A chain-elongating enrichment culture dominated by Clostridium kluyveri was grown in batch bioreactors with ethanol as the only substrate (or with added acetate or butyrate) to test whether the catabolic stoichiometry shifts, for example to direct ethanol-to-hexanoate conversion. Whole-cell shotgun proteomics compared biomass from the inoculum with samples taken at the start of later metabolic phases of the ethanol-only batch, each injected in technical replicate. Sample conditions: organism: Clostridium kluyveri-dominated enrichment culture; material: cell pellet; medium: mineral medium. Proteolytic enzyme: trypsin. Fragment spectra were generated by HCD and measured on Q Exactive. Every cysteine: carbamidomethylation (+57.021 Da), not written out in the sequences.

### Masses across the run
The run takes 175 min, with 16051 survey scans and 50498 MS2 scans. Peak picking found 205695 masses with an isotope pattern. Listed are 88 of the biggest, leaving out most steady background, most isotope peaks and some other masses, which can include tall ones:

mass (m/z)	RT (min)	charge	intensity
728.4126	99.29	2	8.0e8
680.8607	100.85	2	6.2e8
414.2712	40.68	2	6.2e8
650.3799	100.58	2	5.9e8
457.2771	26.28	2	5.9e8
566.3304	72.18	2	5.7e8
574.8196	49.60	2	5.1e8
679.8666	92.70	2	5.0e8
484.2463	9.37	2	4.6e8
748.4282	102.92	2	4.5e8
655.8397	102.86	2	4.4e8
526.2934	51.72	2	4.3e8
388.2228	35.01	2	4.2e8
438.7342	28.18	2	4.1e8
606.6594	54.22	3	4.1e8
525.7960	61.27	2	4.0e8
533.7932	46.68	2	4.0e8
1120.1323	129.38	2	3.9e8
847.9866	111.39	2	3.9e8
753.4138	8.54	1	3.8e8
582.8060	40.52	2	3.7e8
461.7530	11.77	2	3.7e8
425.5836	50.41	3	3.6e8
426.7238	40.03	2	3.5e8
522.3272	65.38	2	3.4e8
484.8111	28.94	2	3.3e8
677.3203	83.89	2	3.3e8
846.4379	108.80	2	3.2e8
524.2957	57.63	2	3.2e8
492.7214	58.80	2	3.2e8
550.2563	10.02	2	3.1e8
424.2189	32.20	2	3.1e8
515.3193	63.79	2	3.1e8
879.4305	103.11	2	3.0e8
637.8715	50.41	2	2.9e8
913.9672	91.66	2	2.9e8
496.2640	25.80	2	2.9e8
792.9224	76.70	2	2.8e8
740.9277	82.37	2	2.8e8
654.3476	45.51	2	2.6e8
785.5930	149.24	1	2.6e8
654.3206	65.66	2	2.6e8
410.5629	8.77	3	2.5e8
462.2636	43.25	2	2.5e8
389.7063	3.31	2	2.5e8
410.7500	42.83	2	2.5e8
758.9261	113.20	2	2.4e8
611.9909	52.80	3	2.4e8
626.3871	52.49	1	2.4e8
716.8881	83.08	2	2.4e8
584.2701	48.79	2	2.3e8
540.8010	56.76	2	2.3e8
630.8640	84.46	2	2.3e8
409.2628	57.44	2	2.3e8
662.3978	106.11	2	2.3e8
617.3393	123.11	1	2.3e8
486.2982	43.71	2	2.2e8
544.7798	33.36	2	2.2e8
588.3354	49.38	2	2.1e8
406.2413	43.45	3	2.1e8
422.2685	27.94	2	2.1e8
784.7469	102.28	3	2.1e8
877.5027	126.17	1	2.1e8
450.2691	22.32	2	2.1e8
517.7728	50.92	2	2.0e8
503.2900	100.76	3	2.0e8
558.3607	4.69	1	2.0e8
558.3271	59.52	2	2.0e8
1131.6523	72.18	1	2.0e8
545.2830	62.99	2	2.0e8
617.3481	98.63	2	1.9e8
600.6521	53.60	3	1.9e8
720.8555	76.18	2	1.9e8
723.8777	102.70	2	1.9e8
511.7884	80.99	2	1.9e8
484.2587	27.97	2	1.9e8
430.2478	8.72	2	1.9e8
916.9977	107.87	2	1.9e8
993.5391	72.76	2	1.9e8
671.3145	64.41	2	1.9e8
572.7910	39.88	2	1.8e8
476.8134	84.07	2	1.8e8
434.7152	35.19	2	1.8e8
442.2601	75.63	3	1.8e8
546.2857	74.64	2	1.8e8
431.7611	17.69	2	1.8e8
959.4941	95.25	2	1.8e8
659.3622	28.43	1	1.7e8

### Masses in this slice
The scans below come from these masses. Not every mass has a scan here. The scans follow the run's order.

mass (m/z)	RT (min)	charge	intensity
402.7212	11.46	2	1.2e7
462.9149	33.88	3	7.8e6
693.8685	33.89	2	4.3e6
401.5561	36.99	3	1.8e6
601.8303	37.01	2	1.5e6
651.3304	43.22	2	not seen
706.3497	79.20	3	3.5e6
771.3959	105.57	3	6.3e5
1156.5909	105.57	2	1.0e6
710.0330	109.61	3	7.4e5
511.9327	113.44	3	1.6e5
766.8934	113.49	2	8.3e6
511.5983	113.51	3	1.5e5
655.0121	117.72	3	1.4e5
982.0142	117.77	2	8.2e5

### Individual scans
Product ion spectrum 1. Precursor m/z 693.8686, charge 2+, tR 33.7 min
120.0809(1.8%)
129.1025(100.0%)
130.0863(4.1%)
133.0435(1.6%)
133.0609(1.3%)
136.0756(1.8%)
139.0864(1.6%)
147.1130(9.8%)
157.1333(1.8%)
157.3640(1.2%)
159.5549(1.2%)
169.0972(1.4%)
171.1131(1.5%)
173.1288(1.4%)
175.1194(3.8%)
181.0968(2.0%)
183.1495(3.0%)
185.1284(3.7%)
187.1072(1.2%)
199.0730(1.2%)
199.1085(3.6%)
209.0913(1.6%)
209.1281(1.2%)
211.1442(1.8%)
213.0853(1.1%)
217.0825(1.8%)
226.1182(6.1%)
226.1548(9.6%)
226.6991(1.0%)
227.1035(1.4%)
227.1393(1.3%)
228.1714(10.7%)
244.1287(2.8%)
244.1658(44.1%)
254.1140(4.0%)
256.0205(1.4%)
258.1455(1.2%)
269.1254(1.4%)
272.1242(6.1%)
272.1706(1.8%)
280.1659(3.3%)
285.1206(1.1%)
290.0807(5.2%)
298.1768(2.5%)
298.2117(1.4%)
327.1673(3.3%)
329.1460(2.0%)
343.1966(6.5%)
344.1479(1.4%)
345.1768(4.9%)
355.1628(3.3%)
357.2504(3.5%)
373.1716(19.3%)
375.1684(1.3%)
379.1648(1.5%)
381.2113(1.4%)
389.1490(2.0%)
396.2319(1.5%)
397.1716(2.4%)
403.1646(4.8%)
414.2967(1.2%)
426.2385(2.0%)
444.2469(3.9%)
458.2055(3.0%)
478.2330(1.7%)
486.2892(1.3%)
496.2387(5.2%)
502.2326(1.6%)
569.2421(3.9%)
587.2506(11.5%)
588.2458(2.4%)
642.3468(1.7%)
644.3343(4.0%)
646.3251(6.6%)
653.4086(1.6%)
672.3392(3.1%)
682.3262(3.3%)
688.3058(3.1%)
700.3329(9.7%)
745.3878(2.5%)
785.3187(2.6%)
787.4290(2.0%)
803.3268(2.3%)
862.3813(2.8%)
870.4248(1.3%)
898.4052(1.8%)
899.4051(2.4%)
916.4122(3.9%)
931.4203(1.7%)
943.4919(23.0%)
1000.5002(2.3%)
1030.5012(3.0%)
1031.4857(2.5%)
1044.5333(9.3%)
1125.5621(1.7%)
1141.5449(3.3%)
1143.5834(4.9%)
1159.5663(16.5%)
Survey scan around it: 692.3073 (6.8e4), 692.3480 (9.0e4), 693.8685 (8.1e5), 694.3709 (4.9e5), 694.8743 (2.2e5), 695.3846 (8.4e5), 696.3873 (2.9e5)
Assignments: 129.1025 [y1-H2O] | 130.0863 [y1-NH3] | 133.0435 [immonium C(cam)] | 147.1130 [y1] | 211.1442 [b2-NH3] | 226.1548 [y2-H2O] | 227.1393 [y2-NH3] | 228.1714 [b2] | 244.1658 [y2] | 280.1659 [internal PTV-H2O] | 298.1768 [internal PTV] | 327.1673 [internal KDT-H2O] | 343.1966 [b3] | 345.1768 [internal KDT] | 357.2504 [y3] | 389.1490 [internal VCE] | 403.1646 [internal CEI] | 426.2385 [b4-H2O] | 444.2469 [b4] | 458.2055 [internal PTVC] | 486.2892 [y4] | 502.2326 [internal VCEI] | 587.2506 [internal PTVCE] | 642.3468 [b6] | 644.3343 [y11^2] | 646.3251 [y5] | 700.3329 [internal PTVCEI] | 745.3878 [y6] | 943.4919 [y8] | 1030.5012 [b9] | 1044.5333 [y9] | 1125.5621 [b10-H2O] | 1141.5449 [y10-H2O] | 1143.5834 [b10] | 1159.5663 [y10]
What it could be:
  VKDTPTVCEIPK	99%

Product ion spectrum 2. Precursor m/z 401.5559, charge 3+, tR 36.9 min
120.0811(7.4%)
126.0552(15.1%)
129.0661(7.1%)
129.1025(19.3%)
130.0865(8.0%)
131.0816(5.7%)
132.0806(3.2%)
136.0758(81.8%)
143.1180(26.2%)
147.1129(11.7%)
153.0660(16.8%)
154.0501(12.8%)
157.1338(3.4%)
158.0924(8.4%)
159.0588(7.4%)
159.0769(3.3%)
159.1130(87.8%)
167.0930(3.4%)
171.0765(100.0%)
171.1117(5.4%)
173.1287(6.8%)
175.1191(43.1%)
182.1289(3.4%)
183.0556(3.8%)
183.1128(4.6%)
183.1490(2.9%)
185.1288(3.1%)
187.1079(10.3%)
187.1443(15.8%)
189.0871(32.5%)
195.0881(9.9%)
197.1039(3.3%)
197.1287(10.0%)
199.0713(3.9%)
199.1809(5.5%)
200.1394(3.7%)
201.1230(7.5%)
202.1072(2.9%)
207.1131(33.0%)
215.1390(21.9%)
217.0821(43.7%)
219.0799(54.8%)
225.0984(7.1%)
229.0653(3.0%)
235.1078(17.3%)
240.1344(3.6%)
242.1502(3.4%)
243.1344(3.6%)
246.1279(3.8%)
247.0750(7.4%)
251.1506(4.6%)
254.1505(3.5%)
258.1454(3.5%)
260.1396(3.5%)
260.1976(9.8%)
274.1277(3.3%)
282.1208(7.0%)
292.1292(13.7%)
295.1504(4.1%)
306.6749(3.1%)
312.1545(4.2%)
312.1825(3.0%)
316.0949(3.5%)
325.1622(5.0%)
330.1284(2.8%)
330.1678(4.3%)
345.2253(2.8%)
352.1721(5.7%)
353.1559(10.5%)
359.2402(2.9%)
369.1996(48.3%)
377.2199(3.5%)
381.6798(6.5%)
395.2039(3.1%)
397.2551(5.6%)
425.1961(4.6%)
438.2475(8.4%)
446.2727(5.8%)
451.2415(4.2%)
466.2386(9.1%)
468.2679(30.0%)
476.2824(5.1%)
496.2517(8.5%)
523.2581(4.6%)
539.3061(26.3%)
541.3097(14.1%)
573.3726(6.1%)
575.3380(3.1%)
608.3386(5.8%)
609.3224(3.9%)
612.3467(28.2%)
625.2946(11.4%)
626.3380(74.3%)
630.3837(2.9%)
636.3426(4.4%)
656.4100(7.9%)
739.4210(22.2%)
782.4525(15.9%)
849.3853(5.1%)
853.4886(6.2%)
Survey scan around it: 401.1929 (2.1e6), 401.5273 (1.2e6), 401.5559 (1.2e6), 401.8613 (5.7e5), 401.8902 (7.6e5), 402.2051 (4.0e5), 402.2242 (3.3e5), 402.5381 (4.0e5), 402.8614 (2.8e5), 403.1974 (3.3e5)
Assignments: 129.1025 [y1-H2O] | 130.0865 [y1-NH3] | 136.0758 [immonium Y] | 147.1129 [y1] | 159.1130 [a2] | 187.1079 [b2] | 242.1502 [internal AGI] | 260.1976 [y2] | 282.1208 [internal GSH] | 292.1292 [internal YAG] | 306.6749 [y6^2] | 353.1559 [internal AGSH] | 395.2039 [internal GSHI] | 397.2551 [y3] | 541.3097 [y5] | 612.3467 [y6] | 782.4525 [y8] | 853.4886 [y9]
What it could be:
  SVYAGIAGSHIK	99%

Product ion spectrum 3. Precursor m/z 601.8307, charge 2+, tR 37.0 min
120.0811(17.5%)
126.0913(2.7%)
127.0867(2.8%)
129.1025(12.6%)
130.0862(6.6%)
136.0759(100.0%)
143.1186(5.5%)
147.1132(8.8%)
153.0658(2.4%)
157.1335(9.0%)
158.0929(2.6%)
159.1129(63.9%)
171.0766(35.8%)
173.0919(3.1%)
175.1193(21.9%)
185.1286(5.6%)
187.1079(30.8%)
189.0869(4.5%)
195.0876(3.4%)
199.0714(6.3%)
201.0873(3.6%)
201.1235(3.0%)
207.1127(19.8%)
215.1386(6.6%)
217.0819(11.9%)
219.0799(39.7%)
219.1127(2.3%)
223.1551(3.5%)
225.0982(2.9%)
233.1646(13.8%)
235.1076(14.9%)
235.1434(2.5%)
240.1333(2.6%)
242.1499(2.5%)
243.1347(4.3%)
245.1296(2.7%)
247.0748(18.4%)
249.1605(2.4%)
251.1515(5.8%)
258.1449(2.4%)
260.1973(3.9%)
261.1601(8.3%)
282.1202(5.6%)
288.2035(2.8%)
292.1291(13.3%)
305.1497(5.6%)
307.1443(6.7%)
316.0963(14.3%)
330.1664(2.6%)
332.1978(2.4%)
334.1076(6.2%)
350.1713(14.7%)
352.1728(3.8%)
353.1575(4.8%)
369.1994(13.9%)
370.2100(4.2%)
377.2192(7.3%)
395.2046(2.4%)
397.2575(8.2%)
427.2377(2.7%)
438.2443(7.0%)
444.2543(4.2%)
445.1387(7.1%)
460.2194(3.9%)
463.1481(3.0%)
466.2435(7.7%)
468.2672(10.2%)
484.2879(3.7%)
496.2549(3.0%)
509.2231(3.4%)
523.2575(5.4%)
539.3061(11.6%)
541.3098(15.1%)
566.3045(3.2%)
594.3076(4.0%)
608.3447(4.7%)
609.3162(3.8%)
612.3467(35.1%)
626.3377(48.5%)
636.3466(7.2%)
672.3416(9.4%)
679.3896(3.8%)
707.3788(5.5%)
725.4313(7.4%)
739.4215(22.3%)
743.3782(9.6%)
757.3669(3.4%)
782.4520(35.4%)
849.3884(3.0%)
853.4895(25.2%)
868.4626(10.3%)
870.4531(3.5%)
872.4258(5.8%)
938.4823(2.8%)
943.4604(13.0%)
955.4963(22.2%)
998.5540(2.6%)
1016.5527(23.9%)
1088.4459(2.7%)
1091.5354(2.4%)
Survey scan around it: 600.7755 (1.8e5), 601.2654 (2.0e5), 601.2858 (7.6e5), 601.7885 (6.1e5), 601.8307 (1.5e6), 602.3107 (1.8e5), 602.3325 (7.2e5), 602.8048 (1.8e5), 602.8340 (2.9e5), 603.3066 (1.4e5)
Same neutral mass as scan 2, at another charge and at about the same time. The peaks in common include scan 2's b2, y1, y2, y3, y5, y6, y8 and y9.
Assignments: 129.1025 [y1-H2O] | 130.0862 [y1-NH3] | 136.0759 [immonium Y] | 147.1132 [y1] | 159.1129 [a2] | 187.1079 [b2] | 242.1499 [internal AGI] | 260.1973 [y2] | 282.1202 [internal GSH] | 292.1291 [internal YAG] | 350.1713 [b3] | 353.1575 [internal AGSH] | 395.2046 [internal GSHI] | 397.2575 [y3] | 460.2194 [b5-H2O] | 484.2879 [y4] | 541.3098 [y5] | 612.3467 [y6] | 725.4313 [y7] | 782.4520 [y8] | 853.4895 [y9] | 943.4604 [b10] | 1016.5527 [y10]
What it could be:
  SVYAGIAGSHIK	99%

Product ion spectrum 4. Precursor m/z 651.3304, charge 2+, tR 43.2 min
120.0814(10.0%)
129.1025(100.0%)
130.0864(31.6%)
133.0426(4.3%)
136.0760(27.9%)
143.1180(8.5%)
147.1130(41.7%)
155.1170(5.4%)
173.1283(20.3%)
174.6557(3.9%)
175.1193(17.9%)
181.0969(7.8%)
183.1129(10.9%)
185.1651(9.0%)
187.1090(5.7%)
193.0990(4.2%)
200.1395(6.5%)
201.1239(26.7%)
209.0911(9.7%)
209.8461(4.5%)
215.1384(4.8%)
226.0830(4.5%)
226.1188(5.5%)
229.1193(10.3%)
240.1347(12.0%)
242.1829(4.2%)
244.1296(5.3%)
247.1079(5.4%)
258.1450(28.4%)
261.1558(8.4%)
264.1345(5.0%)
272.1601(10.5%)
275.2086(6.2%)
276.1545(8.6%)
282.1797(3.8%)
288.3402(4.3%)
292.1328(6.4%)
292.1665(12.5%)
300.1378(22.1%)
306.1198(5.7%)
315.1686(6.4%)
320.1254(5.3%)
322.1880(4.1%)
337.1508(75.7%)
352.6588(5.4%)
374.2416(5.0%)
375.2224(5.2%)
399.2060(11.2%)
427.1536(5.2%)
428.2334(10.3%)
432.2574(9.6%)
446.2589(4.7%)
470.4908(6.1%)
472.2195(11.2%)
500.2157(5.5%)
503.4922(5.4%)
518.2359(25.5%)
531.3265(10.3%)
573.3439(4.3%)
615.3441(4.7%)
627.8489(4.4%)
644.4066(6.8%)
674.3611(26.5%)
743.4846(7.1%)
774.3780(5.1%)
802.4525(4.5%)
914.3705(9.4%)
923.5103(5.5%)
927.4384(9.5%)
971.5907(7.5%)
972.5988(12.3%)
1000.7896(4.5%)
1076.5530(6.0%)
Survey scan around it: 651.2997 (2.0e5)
Assignments: 129.1025 [y1-H2O] | 130.0864 [y1-NH3] | 136.0760 [immonium Y] | 147.1130 [y1] | 181.0969 [a2] | 209.0911 [b2] | 258.1450 [y2-H2O] | 276.1545 [y2] | 300.1378 [internal PMA] | 320.1254 [b3-NH3] | 337.1508 [b3] | 375.2224 [y3] | 399.2060 [internal PMAV] | 428.2334 [internal KPMA] | 446.2589 [y4] | 472.2195 [a4] | 500.2157 [b4] | 674.3611 [y6] | 802.4525 [y7] | 927.4384 [b8] | 1076.5530 [y9-NH3]
What it could be:
  (-17.03)-QPQYKPMAVEK	99%

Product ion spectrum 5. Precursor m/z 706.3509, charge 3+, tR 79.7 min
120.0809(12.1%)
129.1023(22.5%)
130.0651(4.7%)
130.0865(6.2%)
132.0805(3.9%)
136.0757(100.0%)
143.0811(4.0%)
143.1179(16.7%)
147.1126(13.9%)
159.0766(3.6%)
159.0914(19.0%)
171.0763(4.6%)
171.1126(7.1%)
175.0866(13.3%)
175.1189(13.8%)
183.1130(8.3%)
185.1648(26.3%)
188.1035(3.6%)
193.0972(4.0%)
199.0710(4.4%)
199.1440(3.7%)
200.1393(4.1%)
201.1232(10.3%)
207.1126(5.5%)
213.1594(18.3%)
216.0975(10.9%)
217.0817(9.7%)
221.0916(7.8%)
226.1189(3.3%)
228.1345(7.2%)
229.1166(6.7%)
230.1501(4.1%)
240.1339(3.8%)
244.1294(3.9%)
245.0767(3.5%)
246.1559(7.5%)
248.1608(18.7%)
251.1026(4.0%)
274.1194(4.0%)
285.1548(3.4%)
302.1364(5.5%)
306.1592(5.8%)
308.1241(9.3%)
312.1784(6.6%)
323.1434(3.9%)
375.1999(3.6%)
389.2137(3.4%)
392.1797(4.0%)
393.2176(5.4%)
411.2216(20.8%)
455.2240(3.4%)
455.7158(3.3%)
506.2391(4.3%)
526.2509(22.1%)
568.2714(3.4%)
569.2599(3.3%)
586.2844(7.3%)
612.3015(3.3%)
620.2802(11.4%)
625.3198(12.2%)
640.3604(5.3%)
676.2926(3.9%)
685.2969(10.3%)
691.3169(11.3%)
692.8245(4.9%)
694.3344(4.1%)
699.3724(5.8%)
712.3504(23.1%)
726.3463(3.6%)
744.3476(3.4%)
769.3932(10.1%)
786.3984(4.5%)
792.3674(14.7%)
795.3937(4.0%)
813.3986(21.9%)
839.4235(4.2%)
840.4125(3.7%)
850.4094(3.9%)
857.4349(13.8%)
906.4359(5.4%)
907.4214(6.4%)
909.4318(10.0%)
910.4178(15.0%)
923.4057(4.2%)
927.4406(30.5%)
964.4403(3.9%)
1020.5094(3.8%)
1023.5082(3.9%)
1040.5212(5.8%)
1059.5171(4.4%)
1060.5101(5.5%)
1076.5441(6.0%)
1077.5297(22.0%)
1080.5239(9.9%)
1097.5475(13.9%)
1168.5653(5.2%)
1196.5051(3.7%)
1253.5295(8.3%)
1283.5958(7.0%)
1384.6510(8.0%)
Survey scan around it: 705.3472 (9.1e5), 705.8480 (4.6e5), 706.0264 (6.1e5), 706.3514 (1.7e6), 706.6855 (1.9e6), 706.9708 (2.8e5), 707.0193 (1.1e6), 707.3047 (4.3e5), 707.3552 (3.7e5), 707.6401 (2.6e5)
Assignments: 129.1023 [y1-H2O] | 130.0865 [y1-NH3] | 136.0757 [immonium Y] | 143.1179 [internal GL-CO] | 147.1126 [y1] | 159.0766 [internal SA] | 171.1126 [internal GL] | 183.1130 [internal LS-H2O] | 188.1035 [internal NT-CO] | 193.0972 [internal YG-CO] | 200.1393 [a2] | 201.1232 [internal LS] | 216.0975 [internal NT] | 221.0916 [internal YG] | 228.1345 [b2] | 229.1166 [internal N(+0.98)L] | 230.1501 [y2-H2O] | 244.1294 [internal DK] | 248.1608 [y2] | 285.1548 [internal GLN] | 302.1364 [internal SVD] | 393.2176 [y3-H2O] | 411.2216 [y3] | 455.2240 [y8-H2O^2] | 455.7158 [y8-NH3^2] | 526.2509 [y4] | 568.2714 [b5-H2O] | 569.2599 [b5-NH3] | 586.2844 [b5] | 625.3198 [y5] | 694.3344 [y6-H2O] | 699.3724 [b6] | 712.3504 [y6] | 786.3984 [b7] | 795.3937 [y7-H2O] | 813.3986 [y7] | 839.4235 [b8-H2O] | 840.4125 [b8-NH3] | 857.4349 [b8] | 909.4318 [y8-H2O] | 910.4178 [y8-NH3] | 927.4406 [y8] | 1020.5094 [b9] | 1023.5082 [y9-NH3] | 1040.5212 [y9] | 1059.5171 [b10-H2O] | 1077.5297 [b10] | 1080.5239 [y10-NH3] | 1097.5475 [y10]
What it could be:
  INDKN(+0.98)LSAYGLNTSVDYTK	45%
  IN(+0.98)DKNLSAYGLNTSVDYTK	45%

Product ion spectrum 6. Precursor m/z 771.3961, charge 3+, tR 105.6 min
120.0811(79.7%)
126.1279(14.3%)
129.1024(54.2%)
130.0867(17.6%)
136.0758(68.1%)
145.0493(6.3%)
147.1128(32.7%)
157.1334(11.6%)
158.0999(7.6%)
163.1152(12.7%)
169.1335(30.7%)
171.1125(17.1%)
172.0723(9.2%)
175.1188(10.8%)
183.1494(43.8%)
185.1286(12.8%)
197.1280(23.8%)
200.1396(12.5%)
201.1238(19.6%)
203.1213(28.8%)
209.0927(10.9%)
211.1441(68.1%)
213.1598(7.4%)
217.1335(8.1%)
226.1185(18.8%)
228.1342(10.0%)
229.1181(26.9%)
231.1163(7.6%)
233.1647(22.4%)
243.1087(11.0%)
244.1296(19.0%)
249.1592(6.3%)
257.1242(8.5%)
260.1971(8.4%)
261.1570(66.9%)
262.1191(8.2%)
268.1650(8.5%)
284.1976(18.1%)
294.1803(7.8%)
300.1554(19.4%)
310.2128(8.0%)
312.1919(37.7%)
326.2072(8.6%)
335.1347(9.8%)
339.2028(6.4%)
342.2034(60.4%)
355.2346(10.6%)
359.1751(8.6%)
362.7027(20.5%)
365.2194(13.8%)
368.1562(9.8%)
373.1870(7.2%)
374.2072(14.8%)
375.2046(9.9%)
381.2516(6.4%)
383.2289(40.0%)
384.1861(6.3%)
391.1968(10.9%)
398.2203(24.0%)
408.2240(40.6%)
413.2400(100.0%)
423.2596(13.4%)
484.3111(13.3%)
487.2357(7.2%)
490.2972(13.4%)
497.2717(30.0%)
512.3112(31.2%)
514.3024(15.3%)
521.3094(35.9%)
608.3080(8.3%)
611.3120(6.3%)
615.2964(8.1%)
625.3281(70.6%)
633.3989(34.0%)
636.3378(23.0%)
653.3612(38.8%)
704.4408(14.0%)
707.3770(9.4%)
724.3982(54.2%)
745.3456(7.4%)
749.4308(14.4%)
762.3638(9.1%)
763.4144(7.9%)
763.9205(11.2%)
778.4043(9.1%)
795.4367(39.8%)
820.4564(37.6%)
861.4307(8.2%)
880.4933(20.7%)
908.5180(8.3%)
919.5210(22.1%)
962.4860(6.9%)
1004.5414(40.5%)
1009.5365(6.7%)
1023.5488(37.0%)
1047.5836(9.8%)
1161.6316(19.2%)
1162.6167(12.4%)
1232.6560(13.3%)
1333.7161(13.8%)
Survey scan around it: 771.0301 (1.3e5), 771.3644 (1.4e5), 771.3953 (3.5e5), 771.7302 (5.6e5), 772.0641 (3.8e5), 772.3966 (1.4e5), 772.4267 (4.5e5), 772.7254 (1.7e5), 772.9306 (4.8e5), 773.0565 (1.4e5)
Assignments: 120.0811 [immonium F] | 129.1024 [y1-H2O] | 130.0867 [y1-NH3] | 136.0758 [immonium Y] | 147.1128 [y1] | 203.1213 [a2] | 231.1163 [b2] | 260.1971 [y2] | 359.1751 [b3] | 423.2596 [y3] | 487.2357 [b4] | 615.2964 [b6] | 633.3989 [y5] | 636.3378 [y12-NH3^2] | 704.4408 [y6] | 762.3638 [b7] | 861.4307 [b8] | 1004.5414 [y9]
What it could be:
  MVQQGAFVYGNIGNEAPLYIK	99%

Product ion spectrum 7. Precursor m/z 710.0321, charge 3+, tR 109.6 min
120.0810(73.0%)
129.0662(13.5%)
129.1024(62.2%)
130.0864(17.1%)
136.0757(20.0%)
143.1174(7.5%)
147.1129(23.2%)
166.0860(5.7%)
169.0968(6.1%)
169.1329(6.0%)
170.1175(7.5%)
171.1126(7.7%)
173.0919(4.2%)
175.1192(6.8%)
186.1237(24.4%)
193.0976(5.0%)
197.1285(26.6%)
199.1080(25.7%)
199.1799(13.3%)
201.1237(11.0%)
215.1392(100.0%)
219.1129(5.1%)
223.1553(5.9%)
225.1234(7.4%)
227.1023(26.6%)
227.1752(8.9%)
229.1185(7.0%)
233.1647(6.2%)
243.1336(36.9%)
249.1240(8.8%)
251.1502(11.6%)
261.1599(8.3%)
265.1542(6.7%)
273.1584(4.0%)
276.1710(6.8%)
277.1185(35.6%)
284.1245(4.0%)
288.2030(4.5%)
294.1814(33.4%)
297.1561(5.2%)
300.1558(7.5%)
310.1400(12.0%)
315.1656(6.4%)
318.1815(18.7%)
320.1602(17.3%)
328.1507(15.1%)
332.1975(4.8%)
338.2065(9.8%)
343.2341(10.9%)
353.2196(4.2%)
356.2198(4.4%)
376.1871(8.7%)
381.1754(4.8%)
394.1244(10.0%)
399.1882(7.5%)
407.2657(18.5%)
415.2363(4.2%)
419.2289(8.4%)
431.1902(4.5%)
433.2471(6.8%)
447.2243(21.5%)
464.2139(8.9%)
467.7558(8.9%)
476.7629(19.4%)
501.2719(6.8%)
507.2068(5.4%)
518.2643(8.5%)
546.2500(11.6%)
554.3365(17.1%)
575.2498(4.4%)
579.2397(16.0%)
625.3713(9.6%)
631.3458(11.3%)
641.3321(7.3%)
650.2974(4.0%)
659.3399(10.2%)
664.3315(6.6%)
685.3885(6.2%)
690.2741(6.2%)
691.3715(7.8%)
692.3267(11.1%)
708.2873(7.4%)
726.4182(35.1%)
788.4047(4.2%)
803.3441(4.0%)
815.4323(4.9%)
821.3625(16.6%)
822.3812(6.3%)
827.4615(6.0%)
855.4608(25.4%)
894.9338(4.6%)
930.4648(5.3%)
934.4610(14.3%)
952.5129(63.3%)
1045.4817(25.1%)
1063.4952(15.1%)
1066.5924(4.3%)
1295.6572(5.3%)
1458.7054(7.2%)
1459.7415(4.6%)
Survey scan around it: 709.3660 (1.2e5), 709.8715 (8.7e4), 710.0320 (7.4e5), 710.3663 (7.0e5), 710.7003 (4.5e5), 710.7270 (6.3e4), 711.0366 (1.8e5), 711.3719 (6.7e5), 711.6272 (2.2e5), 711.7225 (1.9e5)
Assignments: 120.0810 [immonium F] | 129.1024 [y1-H2O] | 130.0864 [y1-NH3] | 136.0757 [immonium Y] | 147.1129 [y1] | 173.0919 [internal TA] | 186.1237 [internal GK] | 199.1080 [internal PE-CO] | 199.1799 [internal IL-CO] | 201.1237 [internal DL-CO] | 215.1392 [a2] | 219.1129 [internal AF] | 225.1234 [b2-H2O] | 227.1023 [internal PE] | 227.1752 [internal IL] | 229.1185 [internal DL] | 233.1647 [internal FL-CO] | 243.1336 [b2] | 261.1599 [internal FL] | 276.1710 [y2-H2O] | 294.1814 [y2] | 297.1561 [internal EGK-H2O] | 300.1558 [internal LEG] | 310.1400 [internal PET-H2O] | 315.1656 [internal EGK] | 320.1602 [internal TAF] | 328.1507 [internal PET] | 332.1975 [internal AFL] | 338.2065 [b3-H2O] | 356.2198 [b3] | 394.1244 [internal YDD] | 399.1882 [internal PETA] | 407.2657 [y3] | 419.2289 [y7-H2O^2] | 433.2471 [internal TAFL] | 464.2139 [internal GKYD] | 467.7558 [y8-H2O^2] | 476.7629 [y8^2] | 507.2068 [internal YDDL] | 554.3365 [y4] | 625.3713 [y5] | 659.3399 [internal PETAFL] | 726.4182 [y6] | 815.4323 [b7-H2O] | 855.4608 [y7] | 930.4648 [b8-H2O] | 952.5129 [y8] | 1045.4817 [b9-H2O] | 1063.4952 [b9] | 1295.6572 [y11] | 1458.7054 [y12]
What it could be:
  EILEGKYDDLPETAFLFK	99%

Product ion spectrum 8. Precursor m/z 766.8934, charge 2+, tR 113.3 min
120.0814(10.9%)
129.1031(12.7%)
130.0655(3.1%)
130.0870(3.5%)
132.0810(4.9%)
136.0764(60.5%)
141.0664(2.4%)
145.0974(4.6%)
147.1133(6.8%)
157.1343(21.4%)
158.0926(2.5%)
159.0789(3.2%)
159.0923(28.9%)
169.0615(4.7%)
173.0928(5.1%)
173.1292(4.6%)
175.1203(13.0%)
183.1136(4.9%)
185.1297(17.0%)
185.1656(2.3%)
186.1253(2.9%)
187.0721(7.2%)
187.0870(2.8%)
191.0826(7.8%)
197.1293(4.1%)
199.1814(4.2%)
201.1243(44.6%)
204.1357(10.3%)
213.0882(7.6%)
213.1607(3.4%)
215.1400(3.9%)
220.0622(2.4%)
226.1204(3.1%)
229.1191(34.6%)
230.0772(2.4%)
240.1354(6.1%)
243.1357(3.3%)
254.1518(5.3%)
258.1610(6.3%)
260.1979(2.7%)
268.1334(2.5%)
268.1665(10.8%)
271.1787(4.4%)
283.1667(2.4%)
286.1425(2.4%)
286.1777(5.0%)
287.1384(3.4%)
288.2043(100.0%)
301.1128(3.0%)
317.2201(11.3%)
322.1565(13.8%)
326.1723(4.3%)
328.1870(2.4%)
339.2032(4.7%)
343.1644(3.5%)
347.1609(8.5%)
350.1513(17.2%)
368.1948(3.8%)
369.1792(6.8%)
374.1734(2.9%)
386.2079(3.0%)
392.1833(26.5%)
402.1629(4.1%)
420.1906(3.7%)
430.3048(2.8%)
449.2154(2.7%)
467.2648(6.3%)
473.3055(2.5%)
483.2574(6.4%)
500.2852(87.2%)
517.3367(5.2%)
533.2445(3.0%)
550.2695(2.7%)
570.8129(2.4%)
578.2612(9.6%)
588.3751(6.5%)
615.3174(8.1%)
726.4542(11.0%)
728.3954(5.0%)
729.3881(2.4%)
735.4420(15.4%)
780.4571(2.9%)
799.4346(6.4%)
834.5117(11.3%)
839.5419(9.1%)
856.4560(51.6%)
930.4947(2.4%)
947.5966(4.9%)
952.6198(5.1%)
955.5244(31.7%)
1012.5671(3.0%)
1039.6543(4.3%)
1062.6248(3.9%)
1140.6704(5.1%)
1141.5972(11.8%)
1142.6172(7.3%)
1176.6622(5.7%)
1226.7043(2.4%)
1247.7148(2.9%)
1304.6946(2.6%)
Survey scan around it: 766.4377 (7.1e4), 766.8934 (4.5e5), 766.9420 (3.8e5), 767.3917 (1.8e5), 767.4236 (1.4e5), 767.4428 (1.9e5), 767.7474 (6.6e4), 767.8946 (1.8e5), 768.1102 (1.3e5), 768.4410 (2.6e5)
Assignments: 136.0764 [immonium Y] | 157.1343 [internal AL-CO] | 158.0926 [y1-NH3] | 159.0923 [immonium W] | 175.1203 [y1] | 185.1297 [internal AL] | 201.1243 [a2] | 213.0882 [internal DP] | 229.1191 [b2] | 271.1787 [y2-NH3] | 288.2043 [y2] | 322.1565 [internal YW-CO] | 326.1723 [internal LDP] | 350.1513 [internal YW] | 374.1734 [b3-H2O] | 386.2079 [y3-NH3] | 392.1833 [b3] | 483.2574 [y4-NH3] | 500.2852 [y4] | 550.2695 [a4] | 578.2612 [b4] | 615.3174 [y5] | 728.3954 [y6] | 799.4346 [y7] | 856.4560 [y8] | 955.5244 [y9] | 1141.5972 [y10]
What it could be:
  DIYWVGALDPDLR	99%

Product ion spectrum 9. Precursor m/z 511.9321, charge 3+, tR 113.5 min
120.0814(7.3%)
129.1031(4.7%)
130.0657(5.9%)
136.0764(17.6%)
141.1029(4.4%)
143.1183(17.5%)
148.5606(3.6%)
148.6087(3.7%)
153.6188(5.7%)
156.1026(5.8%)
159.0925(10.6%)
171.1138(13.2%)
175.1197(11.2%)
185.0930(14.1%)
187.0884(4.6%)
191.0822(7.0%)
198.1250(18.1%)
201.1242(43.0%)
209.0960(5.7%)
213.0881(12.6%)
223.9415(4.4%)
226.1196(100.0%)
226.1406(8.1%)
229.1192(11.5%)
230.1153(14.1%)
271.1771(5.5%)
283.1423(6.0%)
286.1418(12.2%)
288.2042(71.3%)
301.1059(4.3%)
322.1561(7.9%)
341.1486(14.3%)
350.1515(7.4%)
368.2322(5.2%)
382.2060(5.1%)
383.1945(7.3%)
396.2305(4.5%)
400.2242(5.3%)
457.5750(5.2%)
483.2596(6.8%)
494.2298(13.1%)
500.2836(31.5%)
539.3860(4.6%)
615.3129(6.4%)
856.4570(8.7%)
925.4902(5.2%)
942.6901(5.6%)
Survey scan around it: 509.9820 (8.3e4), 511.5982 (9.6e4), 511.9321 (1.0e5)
Assignments: 136.0764 [immonium Y] | 159.0925 [immonium W] | 175.1197 [y1] | 201.1242 [a2] | 229.1192 [b2] | 271.1771 [y2-NH3] | 288.2042 [y2] | 400.2242 [y7^2] | 483.2596 [y4-NH3] | 500.2836 [y4] | 615.3129 [y5] | 856.4570 [y8]
What it could be:
  DIYWVGALDPDLR with an M+1 precursor	99%

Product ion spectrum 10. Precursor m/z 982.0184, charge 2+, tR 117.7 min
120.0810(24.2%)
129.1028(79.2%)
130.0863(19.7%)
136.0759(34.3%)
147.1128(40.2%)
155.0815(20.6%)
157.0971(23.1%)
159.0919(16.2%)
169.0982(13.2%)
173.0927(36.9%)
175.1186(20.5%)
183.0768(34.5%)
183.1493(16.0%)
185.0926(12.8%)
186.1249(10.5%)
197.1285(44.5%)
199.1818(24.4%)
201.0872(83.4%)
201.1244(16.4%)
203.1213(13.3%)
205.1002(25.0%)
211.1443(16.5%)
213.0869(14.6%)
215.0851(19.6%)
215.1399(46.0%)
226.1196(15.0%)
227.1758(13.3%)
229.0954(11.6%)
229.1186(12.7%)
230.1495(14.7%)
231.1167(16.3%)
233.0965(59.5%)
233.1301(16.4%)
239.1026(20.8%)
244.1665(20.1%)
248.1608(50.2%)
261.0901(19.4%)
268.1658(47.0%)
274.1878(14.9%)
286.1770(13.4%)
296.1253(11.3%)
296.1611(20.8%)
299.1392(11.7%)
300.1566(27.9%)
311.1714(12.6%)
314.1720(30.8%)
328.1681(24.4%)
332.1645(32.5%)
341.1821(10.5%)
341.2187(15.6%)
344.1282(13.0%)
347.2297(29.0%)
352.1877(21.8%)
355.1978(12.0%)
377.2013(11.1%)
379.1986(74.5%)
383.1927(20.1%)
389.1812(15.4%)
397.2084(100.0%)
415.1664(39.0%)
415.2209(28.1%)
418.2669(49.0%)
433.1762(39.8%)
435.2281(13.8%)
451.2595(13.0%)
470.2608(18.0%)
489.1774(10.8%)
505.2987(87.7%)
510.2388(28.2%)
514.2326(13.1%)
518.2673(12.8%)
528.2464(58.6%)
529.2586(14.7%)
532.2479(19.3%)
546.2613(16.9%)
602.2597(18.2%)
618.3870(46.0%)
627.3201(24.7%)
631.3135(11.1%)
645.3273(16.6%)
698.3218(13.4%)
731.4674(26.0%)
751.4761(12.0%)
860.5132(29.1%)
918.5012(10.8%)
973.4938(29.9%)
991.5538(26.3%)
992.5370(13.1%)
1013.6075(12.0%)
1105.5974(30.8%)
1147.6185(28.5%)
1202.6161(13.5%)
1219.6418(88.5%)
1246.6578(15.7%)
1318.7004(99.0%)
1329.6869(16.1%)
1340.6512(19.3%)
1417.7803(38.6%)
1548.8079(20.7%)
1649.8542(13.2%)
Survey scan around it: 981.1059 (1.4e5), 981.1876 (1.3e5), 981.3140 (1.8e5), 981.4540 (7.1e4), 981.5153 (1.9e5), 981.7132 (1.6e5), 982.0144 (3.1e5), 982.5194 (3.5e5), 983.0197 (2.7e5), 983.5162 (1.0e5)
Assignments: 129.1028 [y1-H2O] | 130.0863 [y1-NH3] | 147.1128 [y1] | 173.0927 [a2] | 183.0768 [b2-H2O] | 197.1285 [internal IT-H2O] | 199.1818 [internal LL-CO] | 201.0872 [b2] | 201.1244 [internal LS] | 203.1213 [internal MV-CO] | 205.1002 [internal TM-CO] | 215.0851 [internal TM-H2O] | 215.1399 [internal IT] | 227.1758 [internal LL] | 229.0954 [internal NN] | 230.1495 [y2-H2O] | 231.1167 [internal MV] | 233.0965 [internal TM] | 248.1608 [y2] | 261.0901 [internal ME] | 286.1770 [a3] | 296.1611 [b3-H2O] | 314.1720 [b3] | 332.1645 [internal TMV] | 347.2297 [y3] | 397.2084 [b4-H2O] | 415.2209 [b4] | 418.2669 [y4] | 489.1774 [internal NNME] | 505.2987 [y5] | 518.2673 [a5] | 528.2464 [b5-H2O] | 546.2613 [b5] | 618.3870 [y6] | 627.3201 [b6-H2O] | 645.3273 [b6] | 731.4674 [y7] | 860.5132 [y8] | 973.4938 [precursor-NH3^2] | 991.5538 [y9] | 1105.5974 [y10] | 1202.6161 [y11-NH3] | 1219.6418 [y11] | 1318.7004 [y12] | 1417.7803 [y13] | 1548.8079 [y14] | 1649.8542 [y15]
What it could be:
  EAITMVVNNMELLSAVTK	99%

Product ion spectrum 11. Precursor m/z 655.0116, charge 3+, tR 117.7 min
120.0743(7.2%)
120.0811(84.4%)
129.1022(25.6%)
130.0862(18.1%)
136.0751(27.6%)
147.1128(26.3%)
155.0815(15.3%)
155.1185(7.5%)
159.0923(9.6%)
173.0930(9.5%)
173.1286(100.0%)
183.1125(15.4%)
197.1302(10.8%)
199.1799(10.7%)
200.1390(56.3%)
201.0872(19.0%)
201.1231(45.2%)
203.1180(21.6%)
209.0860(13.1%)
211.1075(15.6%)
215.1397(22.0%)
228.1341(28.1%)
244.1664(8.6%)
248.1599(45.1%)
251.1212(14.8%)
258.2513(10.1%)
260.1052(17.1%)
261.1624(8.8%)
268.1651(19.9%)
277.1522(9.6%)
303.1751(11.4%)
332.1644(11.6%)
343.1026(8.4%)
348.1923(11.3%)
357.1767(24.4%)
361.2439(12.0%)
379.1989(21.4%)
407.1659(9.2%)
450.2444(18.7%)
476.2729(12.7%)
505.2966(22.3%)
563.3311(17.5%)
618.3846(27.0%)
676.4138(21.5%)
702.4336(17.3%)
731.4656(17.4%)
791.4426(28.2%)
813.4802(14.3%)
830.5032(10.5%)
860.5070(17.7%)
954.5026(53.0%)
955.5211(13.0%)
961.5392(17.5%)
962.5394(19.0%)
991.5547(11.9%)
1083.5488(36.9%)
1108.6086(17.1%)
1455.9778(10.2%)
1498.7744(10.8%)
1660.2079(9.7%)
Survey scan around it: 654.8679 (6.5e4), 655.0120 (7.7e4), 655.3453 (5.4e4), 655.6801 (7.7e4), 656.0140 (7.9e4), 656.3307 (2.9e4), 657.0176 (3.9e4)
The same neutral mass as scan 10, in a different charge state and at about the same time. Recurring here: that scan's b2, y1, y2, y5, y6, y7, y8 and y9.
Assignments: 129.1022 [y1-H2O] | 130.0862 [y1-NH3] | 147.1128 [y1] | 173.0930 [a2] | 201.0872 [b2] | 201.1231 [y4-NH3^2] | 248.1599 [y2] | 332.1644 [internal TMV] | 505.2966 [y5] | 618.3846 [y6] | 731.4656 [y7] | 860.5070 [y8] | 991.5547 [y9]
What it could be:
  EAITMVVNNMELLSAVTK	90%
Another precursor seems to contribute: NLEYDLIFAGR [z=2] - 228.1341 [b2] | 303.1751 [y3] | 357.1767 [b3] | 450.2444 [y4] | 563.3311 [y5] | 676.4138 [y6] | 791.4426 [y7] | 954.5026 [y8] | 1083.5488 [y9]

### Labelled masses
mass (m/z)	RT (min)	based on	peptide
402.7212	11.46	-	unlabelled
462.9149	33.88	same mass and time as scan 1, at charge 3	VKDTPTVCEIPK
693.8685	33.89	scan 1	VKDTPTVCEIPK
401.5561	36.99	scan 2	SVYAGIAGSHIK
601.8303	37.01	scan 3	SVYAGIAGSHIK
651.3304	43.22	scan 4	(-17.03)-QPQYKPMAVEK
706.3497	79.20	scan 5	INDKN(+0.98)LSAYGLNTSVDYTK (site uncertain)
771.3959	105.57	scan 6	MVQQGAFVYGNIGNEAPLYIK
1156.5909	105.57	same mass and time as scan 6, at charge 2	MVQQGAFVYGNIGNEAPLYIK
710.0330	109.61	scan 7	EILEGKYDDLPETAFLFK
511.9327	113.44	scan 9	DIYWVGALDPDLR with an M+1 precursor
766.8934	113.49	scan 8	DIYWVGALDPDLR
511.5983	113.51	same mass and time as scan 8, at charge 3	DIYWVGALDPDLR
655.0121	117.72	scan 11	EAITMVVNNMELLSAVTK
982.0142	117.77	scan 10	EAITMVVNNMELLSAVTK